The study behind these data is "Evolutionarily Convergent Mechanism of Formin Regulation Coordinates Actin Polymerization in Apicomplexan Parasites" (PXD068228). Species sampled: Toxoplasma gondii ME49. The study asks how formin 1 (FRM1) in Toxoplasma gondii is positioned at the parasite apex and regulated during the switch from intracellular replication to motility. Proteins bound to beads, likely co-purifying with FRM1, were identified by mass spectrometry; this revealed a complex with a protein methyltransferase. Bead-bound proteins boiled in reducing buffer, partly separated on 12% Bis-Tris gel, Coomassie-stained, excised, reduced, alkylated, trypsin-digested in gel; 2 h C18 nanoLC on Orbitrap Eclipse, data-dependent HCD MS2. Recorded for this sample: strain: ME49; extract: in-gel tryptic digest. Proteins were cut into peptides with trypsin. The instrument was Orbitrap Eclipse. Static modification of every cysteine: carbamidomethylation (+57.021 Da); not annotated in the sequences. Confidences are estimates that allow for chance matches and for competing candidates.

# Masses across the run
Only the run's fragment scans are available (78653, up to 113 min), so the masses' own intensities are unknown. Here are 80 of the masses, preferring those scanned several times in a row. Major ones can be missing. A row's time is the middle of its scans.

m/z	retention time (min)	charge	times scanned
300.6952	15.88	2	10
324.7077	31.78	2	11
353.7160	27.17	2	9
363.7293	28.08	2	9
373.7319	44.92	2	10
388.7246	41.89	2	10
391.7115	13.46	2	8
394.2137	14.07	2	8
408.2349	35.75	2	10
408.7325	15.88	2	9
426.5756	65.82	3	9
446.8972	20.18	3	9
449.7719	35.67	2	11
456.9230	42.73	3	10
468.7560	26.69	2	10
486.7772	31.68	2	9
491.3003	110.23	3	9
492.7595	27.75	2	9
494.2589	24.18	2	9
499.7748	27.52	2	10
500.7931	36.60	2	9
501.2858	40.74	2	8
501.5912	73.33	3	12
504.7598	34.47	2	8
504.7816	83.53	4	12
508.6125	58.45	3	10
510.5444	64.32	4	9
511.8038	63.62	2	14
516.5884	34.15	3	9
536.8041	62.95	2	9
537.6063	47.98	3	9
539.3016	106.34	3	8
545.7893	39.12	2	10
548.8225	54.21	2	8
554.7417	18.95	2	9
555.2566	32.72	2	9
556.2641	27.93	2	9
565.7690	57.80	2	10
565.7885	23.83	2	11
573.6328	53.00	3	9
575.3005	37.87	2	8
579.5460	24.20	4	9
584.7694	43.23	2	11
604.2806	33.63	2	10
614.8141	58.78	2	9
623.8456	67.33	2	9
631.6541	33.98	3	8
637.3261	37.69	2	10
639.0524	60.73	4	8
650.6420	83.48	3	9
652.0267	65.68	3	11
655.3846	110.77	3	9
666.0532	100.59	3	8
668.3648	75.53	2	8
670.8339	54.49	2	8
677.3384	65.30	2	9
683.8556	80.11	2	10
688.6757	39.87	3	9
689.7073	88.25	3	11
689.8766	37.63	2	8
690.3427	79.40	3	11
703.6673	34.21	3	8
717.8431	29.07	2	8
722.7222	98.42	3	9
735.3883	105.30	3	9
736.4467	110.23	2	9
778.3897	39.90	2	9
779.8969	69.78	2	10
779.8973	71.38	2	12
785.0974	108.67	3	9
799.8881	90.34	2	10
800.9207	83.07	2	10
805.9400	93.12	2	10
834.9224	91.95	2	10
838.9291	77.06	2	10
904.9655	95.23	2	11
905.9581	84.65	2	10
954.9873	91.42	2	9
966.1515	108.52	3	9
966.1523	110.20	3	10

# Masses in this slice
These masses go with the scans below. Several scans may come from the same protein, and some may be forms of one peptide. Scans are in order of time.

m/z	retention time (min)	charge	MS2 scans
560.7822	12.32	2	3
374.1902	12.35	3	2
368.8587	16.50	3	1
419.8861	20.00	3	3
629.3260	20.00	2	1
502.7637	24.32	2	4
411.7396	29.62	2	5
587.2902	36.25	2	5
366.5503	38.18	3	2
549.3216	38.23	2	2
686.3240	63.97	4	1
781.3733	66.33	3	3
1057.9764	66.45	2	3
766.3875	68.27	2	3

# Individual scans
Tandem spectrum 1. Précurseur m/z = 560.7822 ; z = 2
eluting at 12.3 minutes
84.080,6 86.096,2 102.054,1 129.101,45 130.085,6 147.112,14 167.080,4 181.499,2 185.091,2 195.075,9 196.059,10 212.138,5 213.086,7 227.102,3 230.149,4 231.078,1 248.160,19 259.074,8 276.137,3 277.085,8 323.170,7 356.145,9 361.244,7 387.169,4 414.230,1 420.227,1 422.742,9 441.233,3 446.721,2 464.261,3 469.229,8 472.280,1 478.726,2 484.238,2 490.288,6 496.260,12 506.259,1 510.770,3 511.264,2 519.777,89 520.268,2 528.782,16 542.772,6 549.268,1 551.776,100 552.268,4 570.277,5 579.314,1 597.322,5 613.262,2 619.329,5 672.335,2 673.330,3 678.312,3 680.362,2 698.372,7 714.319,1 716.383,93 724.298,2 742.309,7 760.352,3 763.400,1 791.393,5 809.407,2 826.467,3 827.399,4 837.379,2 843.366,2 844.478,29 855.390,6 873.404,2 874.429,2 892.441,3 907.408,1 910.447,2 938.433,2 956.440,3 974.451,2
Assignment: EM[Oxidation]KPEEITK
Chance of being right: 99%
Assignments: 147.112 is y1; 248.160 is y2; 361.244 is y3; 490.288 is y4; 619.329 is y5; 716.383 is y6; 844.478 is y7; 422.742 is y7^2+; 496.260 is y8^2+; 277.085 is b2; 873.404 is b7; 974.451 is b8; 129.101 is y1-H2O; 130.085 is y1-NH3; 230.149 is y2-H2O; 472.280 is y4-H2O; 698.372 is y6-H2O; 826.467 is y7-H2O; 414.230 is y7-NH3^2+; 464.261 is y8-CH4SO^2+; 213.086 is b2-CH4SO; 259.074 is b2-H2O; 387.169 is b3-H2O; 613.262 is b5-H2O; 742.309 is b6-H2O; 809.407 is b7-CH4SO; 855.390 is b7-H2O; 910.447 is b8-CH4SO; 956.440 is b8-H2O; 478.726 is b8-H2O^2+; 102.054 is a1; 528.782 is p-CH4SO^2+; 551.776 is p-H2O^2+; 552.268 is p-NH3^2+; 227.102 is int PE; 276.137 is int M[Oxidation]K; 356.145 is int PEE; 469.229 is int PEEI; 484.238 is int KPEE; 570.277 is int PEEIT; 84.080 is imm. K-NH3; 86.096 is imm. L/I

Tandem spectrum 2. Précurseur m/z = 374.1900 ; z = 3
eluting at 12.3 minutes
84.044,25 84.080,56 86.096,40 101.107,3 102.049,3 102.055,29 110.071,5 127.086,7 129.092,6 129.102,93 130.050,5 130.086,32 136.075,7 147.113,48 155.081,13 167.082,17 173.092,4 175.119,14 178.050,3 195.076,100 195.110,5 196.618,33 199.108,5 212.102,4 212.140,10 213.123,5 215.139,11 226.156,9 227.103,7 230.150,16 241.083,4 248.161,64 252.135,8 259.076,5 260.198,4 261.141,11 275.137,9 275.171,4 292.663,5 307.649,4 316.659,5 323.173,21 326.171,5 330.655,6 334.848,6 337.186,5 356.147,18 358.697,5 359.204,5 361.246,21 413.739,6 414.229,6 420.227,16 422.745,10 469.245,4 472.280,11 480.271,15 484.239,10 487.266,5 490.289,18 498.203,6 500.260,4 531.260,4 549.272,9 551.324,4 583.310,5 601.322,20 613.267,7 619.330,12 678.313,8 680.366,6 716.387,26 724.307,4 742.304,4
The same neutral mass as scan 1, in a different charge state and at about the same time. The peaks in common include that scan's y1, y2, y3, y4, y5, y6 and y7^2+.
Assignment: EM[Oxidation]KPEEITK
Chance of being right: 99%
Assignments: 147.113 is y1; 248.161 is y2; 361.246 is y3; 490.289 is y4; 619.330 is y5; 716.387 is y6; 358.697 is y6^2+; 422.745 is y7^2+; 129.102 is y1-H2O; 130.086 is y1-NH3; 230.150 is y2-H2O; 472.280 is y4-H2O; 601.322 is y5-H2O; 413.739 is y7-H2O^2+; 414.229 is y7-NH3^2+; 259.076 is b2-H2O; 613.267 is b5-H2O; 742.304 is b6-H2O; 102.055 is a1; 356.147 is int PEE; 484.239 is int KPEE; 84.044 is imm. E-H2O; 84.080 is imm. K-NH3; 86.096 is imm. L/I; 101.107 is imm. K

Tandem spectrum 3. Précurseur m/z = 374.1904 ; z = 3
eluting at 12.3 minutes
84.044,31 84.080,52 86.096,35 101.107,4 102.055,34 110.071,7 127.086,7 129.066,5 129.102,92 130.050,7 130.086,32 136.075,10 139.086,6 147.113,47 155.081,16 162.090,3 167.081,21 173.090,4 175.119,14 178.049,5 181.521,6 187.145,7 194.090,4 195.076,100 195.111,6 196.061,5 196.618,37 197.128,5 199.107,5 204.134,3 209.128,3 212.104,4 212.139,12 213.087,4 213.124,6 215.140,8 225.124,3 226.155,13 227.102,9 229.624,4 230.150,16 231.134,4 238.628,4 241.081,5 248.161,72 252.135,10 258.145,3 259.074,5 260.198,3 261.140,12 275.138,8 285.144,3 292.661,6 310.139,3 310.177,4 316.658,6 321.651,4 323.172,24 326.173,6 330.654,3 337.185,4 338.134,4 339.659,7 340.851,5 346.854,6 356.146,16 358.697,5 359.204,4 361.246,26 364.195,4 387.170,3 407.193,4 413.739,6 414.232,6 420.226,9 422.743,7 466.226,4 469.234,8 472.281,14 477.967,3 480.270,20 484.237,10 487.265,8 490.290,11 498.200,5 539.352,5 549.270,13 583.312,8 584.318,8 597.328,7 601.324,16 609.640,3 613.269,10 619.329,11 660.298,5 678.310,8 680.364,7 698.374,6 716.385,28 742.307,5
Same neutral mass as scan 1, at another charge and at about the same time. Recurring here: scan 1's y1, y2, y3, y4, y5, y6 and y7^2+.
Assignment: EM[Oxidation]KPEEITK
Chance of being right: 99%
Assignments: 147.113 is y1; 248.161 is y2; 361.246 is y3; 490.290 is y4; 619.329 is y5; 716.385 is y6; 358.697 is y6^2+; 422.743 is y7^2+; 129.102 is y1-H2O; 130.086 is y1-NH3; 230.150 is y2-H2O; 231.134 is y2-NH3; 472.281 is y4-H2O; 601.324 is y5-H2O; 698.374 is y6-H2O; 413.739 is y7-H2O^2+; 414.232 is y7-NH3^2+; 213.087 is b2-CH4SO; 259.074 is b2-H2O; 387.170 is b3-H2O; 194.090 is b3-H2O^2+; 613.269 is b5-H2O; 742.307 is b6-H2O; 102.055 is a1; 338.134 is int PEE-H2O; 356.146 is int PEE; 469.234 is int PEEI; 84.044 is imm. E-H2O; 84.080 is imm. K-NH3; 86.096 is imm. L/I; 101.107 is imm. K

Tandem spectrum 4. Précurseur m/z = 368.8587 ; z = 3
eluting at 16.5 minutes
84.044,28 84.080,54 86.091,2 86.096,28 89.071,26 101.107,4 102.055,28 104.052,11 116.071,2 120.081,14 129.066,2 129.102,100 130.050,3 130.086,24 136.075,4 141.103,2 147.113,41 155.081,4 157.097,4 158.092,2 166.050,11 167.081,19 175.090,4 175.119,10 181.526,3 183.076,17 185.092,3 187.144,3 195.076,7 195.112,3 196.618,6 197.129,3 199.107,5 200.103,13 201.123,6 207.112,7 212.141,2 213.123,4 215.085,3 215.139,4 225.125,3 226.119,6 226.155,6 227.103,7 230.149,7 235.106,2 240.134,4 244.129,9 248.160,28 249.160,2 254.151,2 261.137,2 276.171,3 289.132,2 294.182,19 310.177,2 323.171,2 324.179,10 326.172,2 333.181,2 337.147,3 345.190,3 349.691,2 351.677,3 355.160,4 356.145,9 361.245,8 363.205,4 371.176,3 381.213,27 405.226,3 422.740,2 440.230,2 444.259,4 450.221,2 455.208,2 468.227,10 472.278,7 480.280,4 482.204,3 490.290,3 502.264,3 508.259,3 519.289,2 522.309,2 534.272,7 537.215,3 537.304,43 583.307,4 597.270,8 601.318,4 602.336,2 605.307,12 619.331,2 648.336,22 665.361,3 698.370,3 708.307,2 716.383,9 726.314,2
Compared with scan 2, the neutral mass is about 15.99 Da lighter. Recurring here: scan 2's y1, y2, y3, y4, y5, y6 and y7^2+.
Assignment: EMKPEEITK
Chance of being right: 99%
Assignments: 147.113 is y1; 248.160 is y2; 361.245 is y3; 490.290 is y4; 619.331 is y5; 716.383 is y6; 422.740 is y7^2+; 129.102 is y1-H2O; 130.086 is y1-NH3; 230.149 is y2-H2O; 116.071 is y2-NH3^2+; 472.278 is y4-H2O; 601.318 is y5-H2O; 698.370 is y6-H2O; 349.691 is y6-H2O^2+; 371.176 is b3-H2O; 468.227 is b4-H2O; 597.270 is b5-H2O; 726.314 is b6-H2O; 102.055 is a1; 356.145 is int PEE; 84.044 is imm. E-H2O; 84.080 is imm. K-NH3; 86.096 is imm. L/I; 101.107 is imm. K; 104.052 is imm. M

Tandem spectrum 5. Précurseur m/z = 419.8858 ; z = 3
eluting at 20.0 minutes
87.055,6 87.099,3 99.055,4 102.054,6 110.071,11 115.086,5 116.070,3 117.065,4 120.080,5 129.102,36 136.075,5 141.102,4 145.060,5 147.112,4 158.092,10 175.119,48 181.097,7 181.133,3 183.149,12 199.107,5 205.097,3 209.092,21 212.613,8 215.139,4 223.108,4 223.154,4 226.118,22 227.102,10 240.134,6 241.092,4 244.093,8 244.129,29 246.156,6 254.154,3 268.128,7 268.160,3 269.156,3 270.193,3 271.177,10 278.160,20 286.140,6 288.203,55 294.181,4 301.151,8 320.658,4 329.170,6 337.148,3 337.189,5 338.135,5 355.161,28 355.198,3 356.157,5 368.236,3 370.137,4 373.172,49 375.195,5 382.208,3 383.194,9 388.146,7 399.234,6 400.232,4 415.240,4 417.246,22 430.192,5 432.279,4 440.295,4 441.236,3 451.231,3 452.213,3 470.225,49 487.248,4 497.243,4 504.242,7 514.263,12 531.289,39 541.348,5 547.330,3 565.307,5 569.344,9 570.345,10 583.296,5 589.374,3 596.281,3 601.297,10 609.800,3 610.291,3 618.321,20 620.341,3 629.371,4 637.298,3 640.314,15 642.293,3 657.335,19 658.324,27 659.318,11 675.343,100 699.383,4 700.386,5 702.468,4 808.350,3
Assignment: DKEPIGSNEIR
Chance of being right: 99%
Assignments: 175.119 is y1; 288.203 is y2; 417.246 is y3; 531.289 is y4; 618.321 is y5; 675.343 is y6; 244.129 is b2; 373.172 is b3; 470.225 is b4; 158.092 is y1-NH3; 270.193 is y2-H2O; 271.177 is y2-NH3; 399.234 is y3-H2O; 514.263 is y4-NH3; 601.297 is y5-NH3; 301.151 is y5-NH3^2+; 657.335 is y6-H2O; 329.170 is y6-H2O^2+; 226.118 is b2-H2O; 227.102 is b2-NH3; 355.161 is b3-H2O; 452.213 is b4-H2O; 117.065 is int GS-CO; 145.060 is int GS; 244.093 is int NE; 337.189 is int KEP-H2O; 355.198 is int KEP; 388.146 is int GSNE; 87.055 is imm. N; 102.054 is imm. E

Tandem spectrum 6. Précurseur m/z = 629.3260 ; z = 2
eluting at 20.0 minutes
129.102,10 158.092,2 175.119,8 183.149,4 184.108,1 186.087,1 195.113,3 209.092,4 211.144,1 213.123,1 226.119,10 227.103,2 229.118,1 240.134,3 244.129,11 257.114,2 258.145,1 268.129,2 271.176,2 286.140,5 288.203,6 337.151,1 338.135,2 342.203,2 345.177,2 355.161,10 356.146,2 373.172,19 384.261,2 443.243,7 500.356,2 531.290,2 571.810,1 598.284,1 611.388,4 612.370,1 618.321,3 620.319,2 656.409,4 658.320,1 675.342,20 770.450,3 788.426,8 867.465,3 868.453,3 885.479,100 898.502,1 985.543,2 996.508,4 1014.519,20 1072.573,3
Same neutral mass as scan 5, in a different charge state and at about the same time. Recurring here: scan 5's b2, b3, y1, y2, y4, y5 and y6.
Assignment: DKEPIGSNEIR
Chance of being right: 99%
Assignments: 175.119 is y1; 288.203 is y2; 531.290 is y4; 618.321 is y5; 675.342 is y6; 788.426 is y7; 885.479 is y8; 443.243 is y8^2+; 1014.519 is y9; 571.810 is y10^2+; 244.129 is b2; 373.172 is b3; 158.092 is y1-NH3; 271.176 is y2-NH3; 658.320 is y6-NH3; 867.465 is y8-H2O; 868.453 is y8-NH3; 996.508 is y9-H2O; 226.119 is b2-H2O; 227.103 is b2-NH3; 355.161 is b3-H2O; 356.146 is b3-NH3; 345.177 is a3; 620.319 is p-H2O^2+; 183.149 is int PI-CO; 211.144 is int PI; 240.134 is int KE-H2O; 258.145 is int KE; 598.284 is int PIGSNE

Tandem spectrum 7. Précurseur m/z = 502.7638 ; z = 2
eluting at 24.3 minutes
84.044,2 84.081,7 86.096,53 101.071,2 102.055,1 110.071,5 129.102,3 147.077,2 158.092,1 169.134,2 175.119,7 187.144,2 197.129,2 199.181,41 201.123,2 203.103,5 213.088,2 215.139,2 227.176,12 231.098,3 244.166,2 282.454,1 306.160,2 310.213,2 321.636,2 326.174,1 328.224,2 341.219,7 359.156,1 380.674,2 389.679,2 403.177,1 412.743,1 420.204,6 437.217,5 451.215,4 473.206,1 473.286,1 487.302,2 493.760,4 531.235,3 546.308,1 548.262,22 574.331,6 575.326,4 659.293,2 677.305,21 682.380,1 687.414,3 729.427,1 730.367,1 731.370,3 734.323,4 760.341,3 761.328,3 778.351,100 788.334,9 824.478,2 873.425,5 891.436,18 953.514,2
Assignment: LLTEQNMR
Chance of being right: 99%
Assignments: 175.119 is y1; 306.160 is y2; 420.204 is y3; 548.262 is y4; 677.305 is y5; 778.351 is y6; 389.679 is y6^2+; 891.436 is y7; 227.176 is b2; 328.224 is b3; 158.092 is y1-NH3; 403.177 is y3-NH3; 531.235 is y4-NH3; 659.293 is y5-H2O; 760.341 is y6-H2O; 761.328 is y6-NH3; 380.674 is y6-H2O^2+; 873.425 is y7-H2O; 437.217 is y7-H2O^2+; 310.213 is b3-H2O; 199.181 is a2; 493.760 is p-H2O^2+; 187.144 is int LT-CO; 197.129 is int LT-H2O; 203.103 is int TE-CO; 213.088 is int TE-H2O; 215.139 is int LT; 231.098 is int TE; 359.156 is int TEQ; 84.044 is imm. E-H2O; 86.096 is imm. L/I; 101.071 is imm. Q; 102.055 is imm. E

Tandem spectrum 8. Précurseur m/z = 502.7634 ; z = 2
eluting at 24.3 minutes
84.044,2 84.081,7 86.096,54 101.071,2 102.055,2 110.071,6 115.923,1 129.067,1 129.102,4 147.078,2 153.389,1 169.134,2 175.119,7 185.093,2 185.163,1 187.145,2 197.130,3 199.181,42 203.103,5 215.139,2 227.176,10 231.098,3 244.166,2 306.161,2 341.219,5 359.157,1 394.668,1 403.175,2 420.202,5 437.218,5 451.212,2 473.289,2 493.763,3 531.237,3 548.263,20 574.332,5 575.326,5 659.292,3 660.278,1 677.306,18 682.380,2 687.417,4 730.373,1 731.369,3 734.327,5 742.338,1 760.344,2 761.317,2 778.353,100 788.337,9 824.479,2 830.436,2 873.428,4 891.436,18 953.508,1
Same precursor as scan 7 and at about the same time. Recurring here: that scan's b2, y1, y2, y3, y4, y5, y6 and y7.
Assignment: LLTEQNMR
Chance of being right: 99%
Assignments: 175.119 is y1; 306.161 is y2; 420.202 is y3; 548.263 is y4; 677.306 is y5; 778.353 is y6; 891.436 is y7; 227.176 is b2; 403.175 is y3-NH3; 531.237 is y4-NH3; 659.292 is y5-H2O; 660.278 is y5-NH3; 760.344 is y6-H2O; 873.428 is y7-H2O; 437.218 is y7-H2O^2+; 199.181 is a2; 493.763 is p-H2O^2+; 187.145 is int LT-CO; 197.130 is int LT-H2O; 203.103 is int TE-CO; 215.139 is int LT; 231.098 is int TE; 359.157 is int TEQ; 84.044 is imm. E-H2O; 86.096 is imm. L/I; 101.071 is imm. Q; 102.055 is imm. E

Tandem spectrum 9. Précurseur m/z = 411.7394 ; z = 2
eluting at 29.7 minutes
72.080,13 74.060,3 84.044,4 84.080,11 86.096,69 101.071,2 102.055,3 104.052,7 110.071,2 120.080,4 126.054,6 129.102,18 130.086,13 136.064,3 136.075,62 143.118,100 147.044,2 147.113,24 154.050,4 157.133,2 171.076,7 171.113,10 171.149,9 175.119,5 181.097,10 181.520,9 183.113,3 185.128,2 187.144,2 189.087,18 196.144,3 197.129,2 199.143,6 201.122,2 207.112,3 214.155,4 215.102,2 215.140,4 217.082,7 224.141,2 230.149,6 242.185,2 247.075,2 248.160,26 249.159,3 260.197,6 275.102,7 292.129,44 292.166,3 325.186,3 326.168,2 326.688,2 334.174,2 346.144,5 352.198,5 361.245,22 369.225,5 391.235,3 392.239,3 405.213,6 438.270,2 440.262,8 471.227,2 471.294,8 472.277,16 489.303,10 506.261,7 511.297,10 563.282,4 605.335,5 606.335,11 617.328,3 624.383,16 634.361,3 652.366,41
Assignment: GLYQITK
Chance of being right: 98%
Assignments: 147.113 is y1; 248.160 is y2; 361.245 is y3; 489.303 is y4; 652.366 is y5; 326.688 is y5^2+; 171.113 is b2; 334.174 is b3; 129.102 is y1-H2O; 130.086 is y1-NH3; 230.149 is y2-H2O; 471.294 is y4-H2O; 472.277 is y4-NH3; 634.361 is y5-H2O; 143.118 is a2; 187.144 is int IT-CO; 197.129 is int IT-H2O; 215.140 is int IT; 292.129 is int YQ; 405.213 is int LYQ; 506.261 is int YQIT; 74.060 is imm. T; 84.044 is imm. Q-NH3; 84.080 is imm. K-NH3; 86.096 is imm. L/I; 101.071 is imm. Q; 136.075 is imm. Y

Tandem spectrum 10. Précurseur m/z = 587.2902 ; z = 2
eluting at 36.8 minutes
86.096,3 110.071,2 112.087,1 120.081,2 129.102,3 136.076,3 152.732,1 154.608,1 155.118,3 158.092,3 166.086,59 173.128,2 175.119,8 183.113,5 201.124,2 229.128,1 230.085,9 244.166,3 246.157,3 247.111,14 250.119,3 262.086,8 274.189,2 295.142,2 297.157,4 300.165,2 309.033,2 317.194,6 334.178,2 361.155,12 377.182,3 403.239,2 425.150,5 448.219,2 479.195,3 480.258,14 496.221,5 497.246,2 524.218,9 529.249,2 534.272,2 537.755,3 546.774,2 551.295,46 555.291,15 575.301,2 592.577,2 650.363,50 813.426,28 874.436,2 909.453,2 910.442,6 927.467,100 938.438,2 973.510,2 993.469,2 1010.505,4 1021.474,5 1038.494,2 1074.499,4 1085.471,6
Assignment: VM[Oxidation]NYVAYAAR
Chance of being right: 99%
Assignments: 175.119 is y1; 246.157 is y2; 317.194 is y3; 480.258 is y4; 551.295 is y5; 650.363 is y6; 813.426 is y7; 927.467 is y8; 1074.499 is y9; 537.755 is y9^2+; 247.111 is b2; 361.155 is b3; 524.218 is b4; 158.092 is y1-NH3; 229.128 is y2-NH3; 300.165 is y3-NH3; 534.272 is y5-NH3; 910.442 is y8-NH3; 1010.505 is y9-CH4SO; 529.249 is y9-NH3^2+; 183.113 is b2-CH4SO; 297.157 is b3-CH4SO; 496.221 is a4; 555.291 is p-CH4SO^2+; 262.086 is int M[Oxidation]N; 334.178 is int YVA; 377.182 is int NYV; 425.150 is int M[Oxidation]NY; 448.219 is int NYVA; 112.087 is imm. R-NH3; 136.076 is imm. Y

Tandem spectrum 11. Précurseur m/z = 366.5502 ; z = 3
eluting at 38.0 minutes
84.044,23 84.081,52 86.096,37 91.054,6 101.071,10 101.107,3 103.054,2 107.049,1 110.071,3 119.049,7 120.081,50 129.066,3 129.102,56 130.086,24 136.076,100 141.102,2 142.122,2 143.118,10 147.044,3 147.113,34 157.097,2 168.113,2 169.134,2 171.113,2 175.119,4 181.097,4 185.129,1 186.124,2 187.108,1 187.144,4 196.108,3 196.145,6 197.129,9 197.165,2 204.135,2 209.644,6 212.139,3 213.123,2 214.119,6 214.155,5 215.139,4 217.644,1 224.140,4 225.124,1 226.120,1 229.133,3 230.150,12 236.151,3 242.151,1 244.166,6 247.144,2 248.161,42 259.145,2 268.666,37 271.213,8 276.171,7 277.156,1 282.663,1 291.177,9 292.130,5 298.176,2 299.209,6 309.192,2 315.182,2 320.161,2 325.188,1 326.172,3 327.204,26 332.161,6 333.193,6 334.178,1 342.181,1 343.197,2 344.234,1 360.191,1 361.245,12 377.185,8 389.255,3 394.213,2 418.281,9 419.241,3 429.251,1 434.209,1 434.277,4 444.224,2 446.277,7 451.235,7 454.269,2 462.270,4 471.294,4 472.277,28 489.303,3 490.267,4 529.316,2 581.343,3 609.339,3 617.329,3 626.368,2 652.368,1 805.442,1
Compared with scan 9, this peptide measures about 275.16 Da heavier. The peaks in common include that scan's y1, y2, y3, y4 and y5. Shifted by that mass: scan 9's b2 to 446.277 (b4 here), b3 to 609.339 (b5 here).
Assignment: FKGLYQITK
Chance of being right: 99%
Assignments: 147.113 is y1; 248.161 is y2; 361.245 is y3; 489.303 is y4; 652.368 is y5; 276.171 is b2; 333.193 is b3; 446.277 is b4; 609.339 is b5; 129.102 is y1-H2O; 130.086 is y1-NH3; 230.150 is y2-H2O; 471.294 is y4-H2O; 472.277 is y4-NH3; 236.151 is y4-H2O^2+; 805.442 is y7-NH3; 259.145 is b2-NH3; 315.182 is b3-H2O; 429.251 is b4-NH3; 418.281 is a4; 581.343 is a5; 143.118 is int GL-CO; 171.113 is int GL; 186.124 is int KG; 187.144 is int IT-CO; 197.129 is int IT-H2O; 214.155 is int QI-CO; 215.139 is int IT; 242.151 is int QI; 277.156 is int LY; 292.130 is int YQ; 299.209 is int KGL; 325.188 is int QIT-H2O; 334.178 is int GLY; 343.197 is int QIT; 462.270 is int KGLY; 84.044 is imm. Q-NH3; 84.081 is imm. K-NH3; 86.096 is imm. L/I; 101.071 is imm. Q; 101.107 is imm. K; 120.081 is imm. F; 136.076 is imm. Y

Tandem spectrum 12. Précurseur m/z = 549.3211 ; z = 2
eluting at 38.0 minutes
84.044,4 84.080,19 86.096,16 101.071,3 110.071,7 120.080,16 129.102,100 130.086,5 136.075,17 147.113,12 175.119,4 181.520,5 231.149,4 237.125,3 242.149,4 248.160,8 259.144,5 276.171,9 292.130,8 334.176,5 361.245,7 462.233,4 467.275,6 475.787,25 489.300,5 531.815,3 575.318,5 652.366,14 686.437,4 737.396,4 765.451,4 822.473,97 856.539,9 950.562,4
Same neutral mass as scan 11, in a different charge state and at about the same time. The peaks in common include that scan's b2, y1, y2, y3, y4 and y5.
Assignment: FKGLYQITK
Chance of being right: 99%
Assignments: 147.113 is y1; 248.160 is y2; 361.245 is y3; 489.300 is y4; 652.366 is y5; 765.451 is y6; 822.473 is y7; 950.562 is y8; 475.787 is y8^2+; 276.171 is b2; 737.396 is b6; 129.102 is y1-H2O; 130.086 is y1-NH3; 467.275 is y8-NH3^2+; 259.144 is b2-NH3; 242.149 is int QI; 292.130 is int YQ; 334.176 is int GLY; 462.233 is int GLYQ; 84.044 is imm. Q-NH3; 84.080 is imm. K-NH3; 86.096 is imm. L/I; 101.071 is imm. Q; 120.080 is imm. F; 136.075 is imm. Y

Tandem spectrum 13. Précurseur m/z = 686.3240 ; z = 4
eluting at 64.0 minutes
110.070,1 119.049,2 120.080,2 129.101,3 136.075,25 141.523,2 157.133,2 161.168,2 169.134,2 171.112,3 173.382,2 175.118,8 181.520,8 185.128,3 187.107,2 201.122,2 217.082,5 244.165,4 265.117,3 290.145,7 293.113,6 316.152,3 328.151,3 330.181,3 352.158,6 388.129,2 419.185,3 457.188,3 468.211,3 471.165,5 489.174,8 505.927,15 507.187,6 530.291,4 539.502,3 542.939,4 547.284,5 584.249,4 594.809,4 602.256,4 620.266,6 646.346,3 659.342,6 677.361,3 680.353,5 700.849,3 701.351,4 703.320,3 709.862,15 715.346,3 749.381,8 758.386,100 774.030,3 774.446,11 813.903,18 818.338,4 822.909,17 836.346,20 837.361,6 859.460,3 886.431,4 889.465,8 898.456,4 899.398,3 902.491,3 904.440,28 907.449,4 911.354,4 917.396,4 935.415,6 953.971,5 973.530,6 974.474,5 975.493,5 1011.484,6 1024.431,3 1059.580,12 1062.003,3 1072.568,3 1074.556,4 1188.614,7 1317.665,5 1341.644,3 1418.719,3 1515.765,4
Assignment: CGSTTITDVYEPTEEGLDKVKEDR
Chance of being right: 99%
Assignments: 175.118 is y1; 290.145 is y2; 419.185 is y3; 547.284 is y4; 646.346 is y5; 774.446 is y6; 889.465 is y7; 1059.580 is y9; 530.291 is y9^2+; 1188.614 is y10; 594.809 is y10^2+; 1317.665 is y11; 659.342 is y11^2+; 1418.719 is y12; 709.862 is y12^2+; 1515.765 is y13; 758.386 is y13^2+; 505.927 is y13^3+; 822.909 is y14^2+; 904.440 is y15^2+; 953.971 is y16^2+; 1011.484 is y17^2+; 1062.003 is y18^2+; 507.187 is b5; 620.266 is b6; 836.346 is b8; 935.415 is b9; 700.849 is y12-H2O^2+; 701.351 is y12-NH3^2+; 749.381 is y13-H2O^2+; 813.903 is y14-H2O^2+; 388.129 is b4-H2O; 489.174 is b5-H2O; 602.256 is b6-H2O; 703.320 is b7-H2O; 818.338 is b8-H2O; 917.396 is b9-H2O; 171.112 is int GL; 217.082 is int TD; 265.117 is int YE-CO; 293.113 is int YE; 316.152 is int TDV; 328.151 is int EPT; 136.075 is imm. Y

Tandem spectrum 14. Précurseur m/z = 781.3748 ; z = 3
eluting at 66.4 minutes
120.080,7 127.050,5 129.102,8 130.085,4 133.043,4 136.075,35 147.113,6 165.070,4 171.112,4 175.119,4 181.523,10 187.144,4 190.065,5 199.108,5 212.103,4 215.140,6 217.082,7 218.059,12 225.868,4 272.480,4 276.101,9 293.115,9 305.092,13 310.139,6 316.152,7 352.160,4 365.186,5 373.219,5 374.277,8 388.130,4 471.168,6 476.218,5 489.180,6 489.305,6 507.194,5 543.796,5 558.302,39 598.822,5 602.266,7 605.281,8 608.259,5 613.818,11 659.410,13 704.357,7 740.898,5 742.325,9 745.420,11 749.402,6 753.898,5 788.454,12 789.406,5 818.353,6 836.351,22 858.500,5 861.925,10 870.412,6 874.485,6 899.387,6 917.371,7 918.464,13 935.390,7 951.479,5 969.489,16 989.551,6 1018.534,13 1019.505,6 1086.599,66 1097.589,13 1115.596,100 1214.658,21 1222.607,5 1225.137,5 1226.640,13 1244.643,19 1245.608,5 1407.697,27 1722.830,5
Compared with scan 13, this peptide measures about 400.16 Da lighter. Shared peaks include that scan's b5 and b8. Shifted by that mass: scan 13's y6 to 374.277 (y3 here), y7 to 489.305 (y4 here), y9 to 659.410 (y6 here), y10 to 788.454 (y7 here), y12 to 1018.534 (y9 here).
Assignment: CGSTTITDVYEPTEEGLDKVK
Chance of being right: 99%
Assignments: 147.113 is y1; 374.277 is y3; 489.305 is y4; 659.410 is y6; 788.454 is y7; 1018.534 is y9; 1115.596 is y10; 558.302 is y10^2+; 1244.643 is y11; 1407.697 is y12; 704.357 is y12^2+; 753.898 is y13^2+; 1722.830 is y15; 861.925 is y15^2+; 918.464 is y16^2+; 1019.505 is y18^2+; 218.059 is b2; 305.092 is b3; 507.194 is b5; 836.351 is b8; 129.102 is y1-H2O; 130.085 is y1-NH3; 1097.589 is y10-H2O; 1226.640 is y11-H2O; 613.818 is y11-H2O^2+; 388.130 is b4-H2O; 489.180 is b5-H2O; 602.266 is b6-H2O; 133.043 is a1; 190.065 is a2; 171.112 is int GL; 187.144 is int TI-CO; 199.108 is int PT; 215.140 is int TI; 217.082 is int TD; 293.115 is int YE; 316.152 is int TDV; 136.075 is imm. Y

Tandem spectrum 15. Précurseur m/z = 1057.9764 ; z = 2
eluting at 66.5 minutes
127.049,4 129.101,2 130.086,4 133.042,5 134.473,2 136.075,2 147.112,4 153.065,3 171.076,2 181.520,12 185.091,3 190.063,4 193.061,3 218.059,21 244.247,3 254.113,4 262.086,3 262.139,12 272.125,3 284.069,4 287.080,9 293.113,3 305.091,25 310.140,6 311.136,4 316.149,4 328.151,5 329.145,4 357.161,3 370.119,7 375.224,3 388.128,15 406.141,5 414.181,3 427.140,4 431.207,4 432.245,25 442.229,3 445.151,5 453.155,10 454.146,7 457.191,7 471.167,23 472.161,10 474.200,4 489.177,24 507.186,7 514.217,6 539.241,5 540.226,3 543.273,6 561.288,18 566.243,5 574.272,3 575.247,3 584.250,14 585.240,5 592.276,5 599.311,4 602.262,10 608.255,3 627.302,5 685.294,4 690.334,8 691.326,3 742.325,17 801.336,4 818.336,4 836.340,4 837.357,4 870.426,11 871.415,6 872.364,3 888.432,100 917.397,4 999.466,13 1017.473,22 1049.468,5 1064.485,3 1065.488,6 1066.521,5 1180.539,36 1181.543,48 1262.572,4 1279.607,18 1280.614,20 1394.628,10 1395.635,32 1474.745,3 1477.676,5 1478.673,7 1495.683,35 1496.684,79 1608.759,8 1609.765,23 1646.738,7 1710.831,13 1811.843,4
Relative to scan 14, the neutral mass is about 227.16 Da lighter. The peaks in common include scan 14's b2, b3, b5, b8 and y1. Shifted by that mass: scan 14's y4 to 262.139 (y2 here), y6 to 432.245 (y4 here), y7 to 561.288 (y5 here), y10 to 888.432 (y8 here), y11 to 1017.473 (y9 here).
Assignment: CGSTTITDVYEPTEEGLDK
Chance of being right: 99%
Assignments: 147.112 is y1; 262.139 is y2; 375.224 is y3; 432.245 is y4; 561.288 is y5; 690.334 is y6; 888.432 is y8; 1017.473 is y9; 1180.539 is y10; 1279.607 is y11; 1394.628 is y12; 1495.683 is y13; 1608.759 is y14; 218.059 is b2; 305.091 is b3; 406.141 is b4; 507.186 is b5; 836.340 is b8; 129.101 is y1-H2O; 130.086 is y1-NH3; 543.273 is y5-H2O; 870.426 is y8-H2O; 999.466 is y9-H2O; 1262.572 is y11-NH3; 1477.676 is y13-H2O; 287.080 is b3-H2O; 388.128 is b4-H2O; 489.177 is b5-H2O; 602.262 is b6-H2O; 818.336 is b8-H2O; 917.397 is b9-H2O; 133.042 is a1; 190.063 is a2; 1049.468 is p-NH3^2+; 293.113 is int YE; 310.140 is int EPT-H2O; 316.149 is int TDV; 328.151 is int EPT; 457.191 is int EPTE; 514.217 is int PTEEG; 627.302 is int PTEEGL; 136.075 is imm. Y; 1181.543 is y10 iso1; 1280.614 is y11 iso1; 1478.673 is y13-H2O iso1

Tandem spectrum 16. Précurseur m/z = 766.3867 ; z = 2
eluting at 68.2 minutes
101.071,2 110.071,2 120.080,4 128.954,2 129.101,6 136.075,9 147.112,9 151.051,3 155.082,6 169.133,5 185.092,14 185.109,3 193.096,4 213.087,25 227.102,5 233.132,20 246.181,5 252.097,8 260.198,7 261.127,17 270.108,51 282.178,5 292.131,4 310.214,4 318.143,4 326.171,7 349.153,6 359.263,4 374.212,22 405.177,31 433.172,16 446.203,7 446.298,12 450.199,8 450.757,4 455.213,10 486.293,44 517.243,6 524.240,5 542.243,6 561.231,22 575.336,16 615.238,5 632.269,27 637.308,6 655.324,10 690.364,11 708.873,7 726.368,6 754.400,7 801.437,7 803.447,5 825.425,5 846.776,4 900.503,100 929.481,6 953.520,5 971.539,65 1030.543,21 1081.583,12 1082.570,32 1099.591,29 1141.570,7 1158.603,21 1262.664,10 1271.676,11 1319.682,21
Assignment: DPGYQAPIDESLVK
Chance of being right: 99%
Assignments: 147.112 is y1; 246.181 is y2; 359.263 is y3; 446.298 is y4; 575.336 is y5; 690.364 is y6; 803.447 is y7; 900.503 is y8; 450.757 is y8^2+; 971.539 is y9; 1099.591 is y10; 1262.664 is y11; 1319.682 is y12; 708.873 is y13^2+; 213.087 is b2; 270.108 is b3; 433.172 is b4; 561.231 is b5; 632.269 is b6; 129.101 is y1-H2O; 953.520 is y9-H2O; 1081.583 is y10-H2O; 1082.570 is y10-NH3; 252.097 is b3-H2O; 615.238 is b6-NH3; 185.092 is a2; 405.177 is a4; 155.082 is int PG; 282.178 is int API; 292.131 is int YQ; 318.143 is int PGY; 326.171 is int PID; 349.153 is int GYQ; 446.203 is int PGYQ; 455.213 is int PIDE; 517.243 is int PGYQA; 542.243 is int PIDES; 655.324 is int PIDESL; 101.071 is imm. Q; 136.075 is imm. Y
Likely also present: M[Oxidation]LIQTQDSIPEIK, 2+, precursor 766.40. Ions: 260.198 is y2; 261.127 is b2; 374.212 is b3; 486.293 is y4; 801.437 is y7; 1030.543 is y9; 1158.603 is y10; 1271.676 is y11

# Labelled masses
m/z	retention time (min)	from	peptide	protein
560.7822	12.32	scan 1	EM[Oxidation]KPEEITK	Alba 1 (S8GTT2)
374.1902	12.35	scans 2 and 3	EM[Oxidation]KPEEITK	Alba 1 (S8GTT2)
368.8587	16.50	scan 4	EMKPEEITK	Alba 1 (S8GTT2)
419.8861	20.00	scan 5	DKEPIGSNEIR	Alba 1 (S8GTT2)
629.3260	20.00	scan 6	DKEPIGSNEIR	Alba 1 (S8GTT2)
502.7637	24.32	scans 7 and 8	LLTEQNMR	Alba 1 (S8GTT2)
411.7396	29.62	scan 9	GLYQITK	Alba 1 (S8GTT2)
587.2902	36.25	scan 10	VM[Oxidation]NYVAYAAR	Alba 1 (S8GTT2)
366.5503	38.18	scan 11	FKGLYQITK	Alba 1 (S8GTT2)
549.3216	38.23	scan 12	FKGLYQITK	Alba 1 (S8GTT2)
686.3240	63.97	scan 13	CGSTTITDVYEPTEEGLDKVKEDR	Alba 1 (S8GTT2)
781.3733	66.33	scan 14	CGSTTITDVYEPTEEGLDKVK	Alba 1 (S8GTT2)
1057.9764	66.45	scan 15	CGSTTITDVYEPTEEGLDK	Alba 1 (S8GTT2)
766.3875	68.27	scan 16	DPGYQAPIDESLVK	Alba 1 (S8GTT2)

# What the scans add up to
- Scans 1, 2, 3, 4, 5, 6, 7, 8, 9, 10, 11, 12, 13, 14, 15 and 16: 10 peptides of Alba 1 (TGME49_221380, S8GTT2). These scans cover residues 10-20, 27-44, 69-101 and 119-141 of its 247 residues.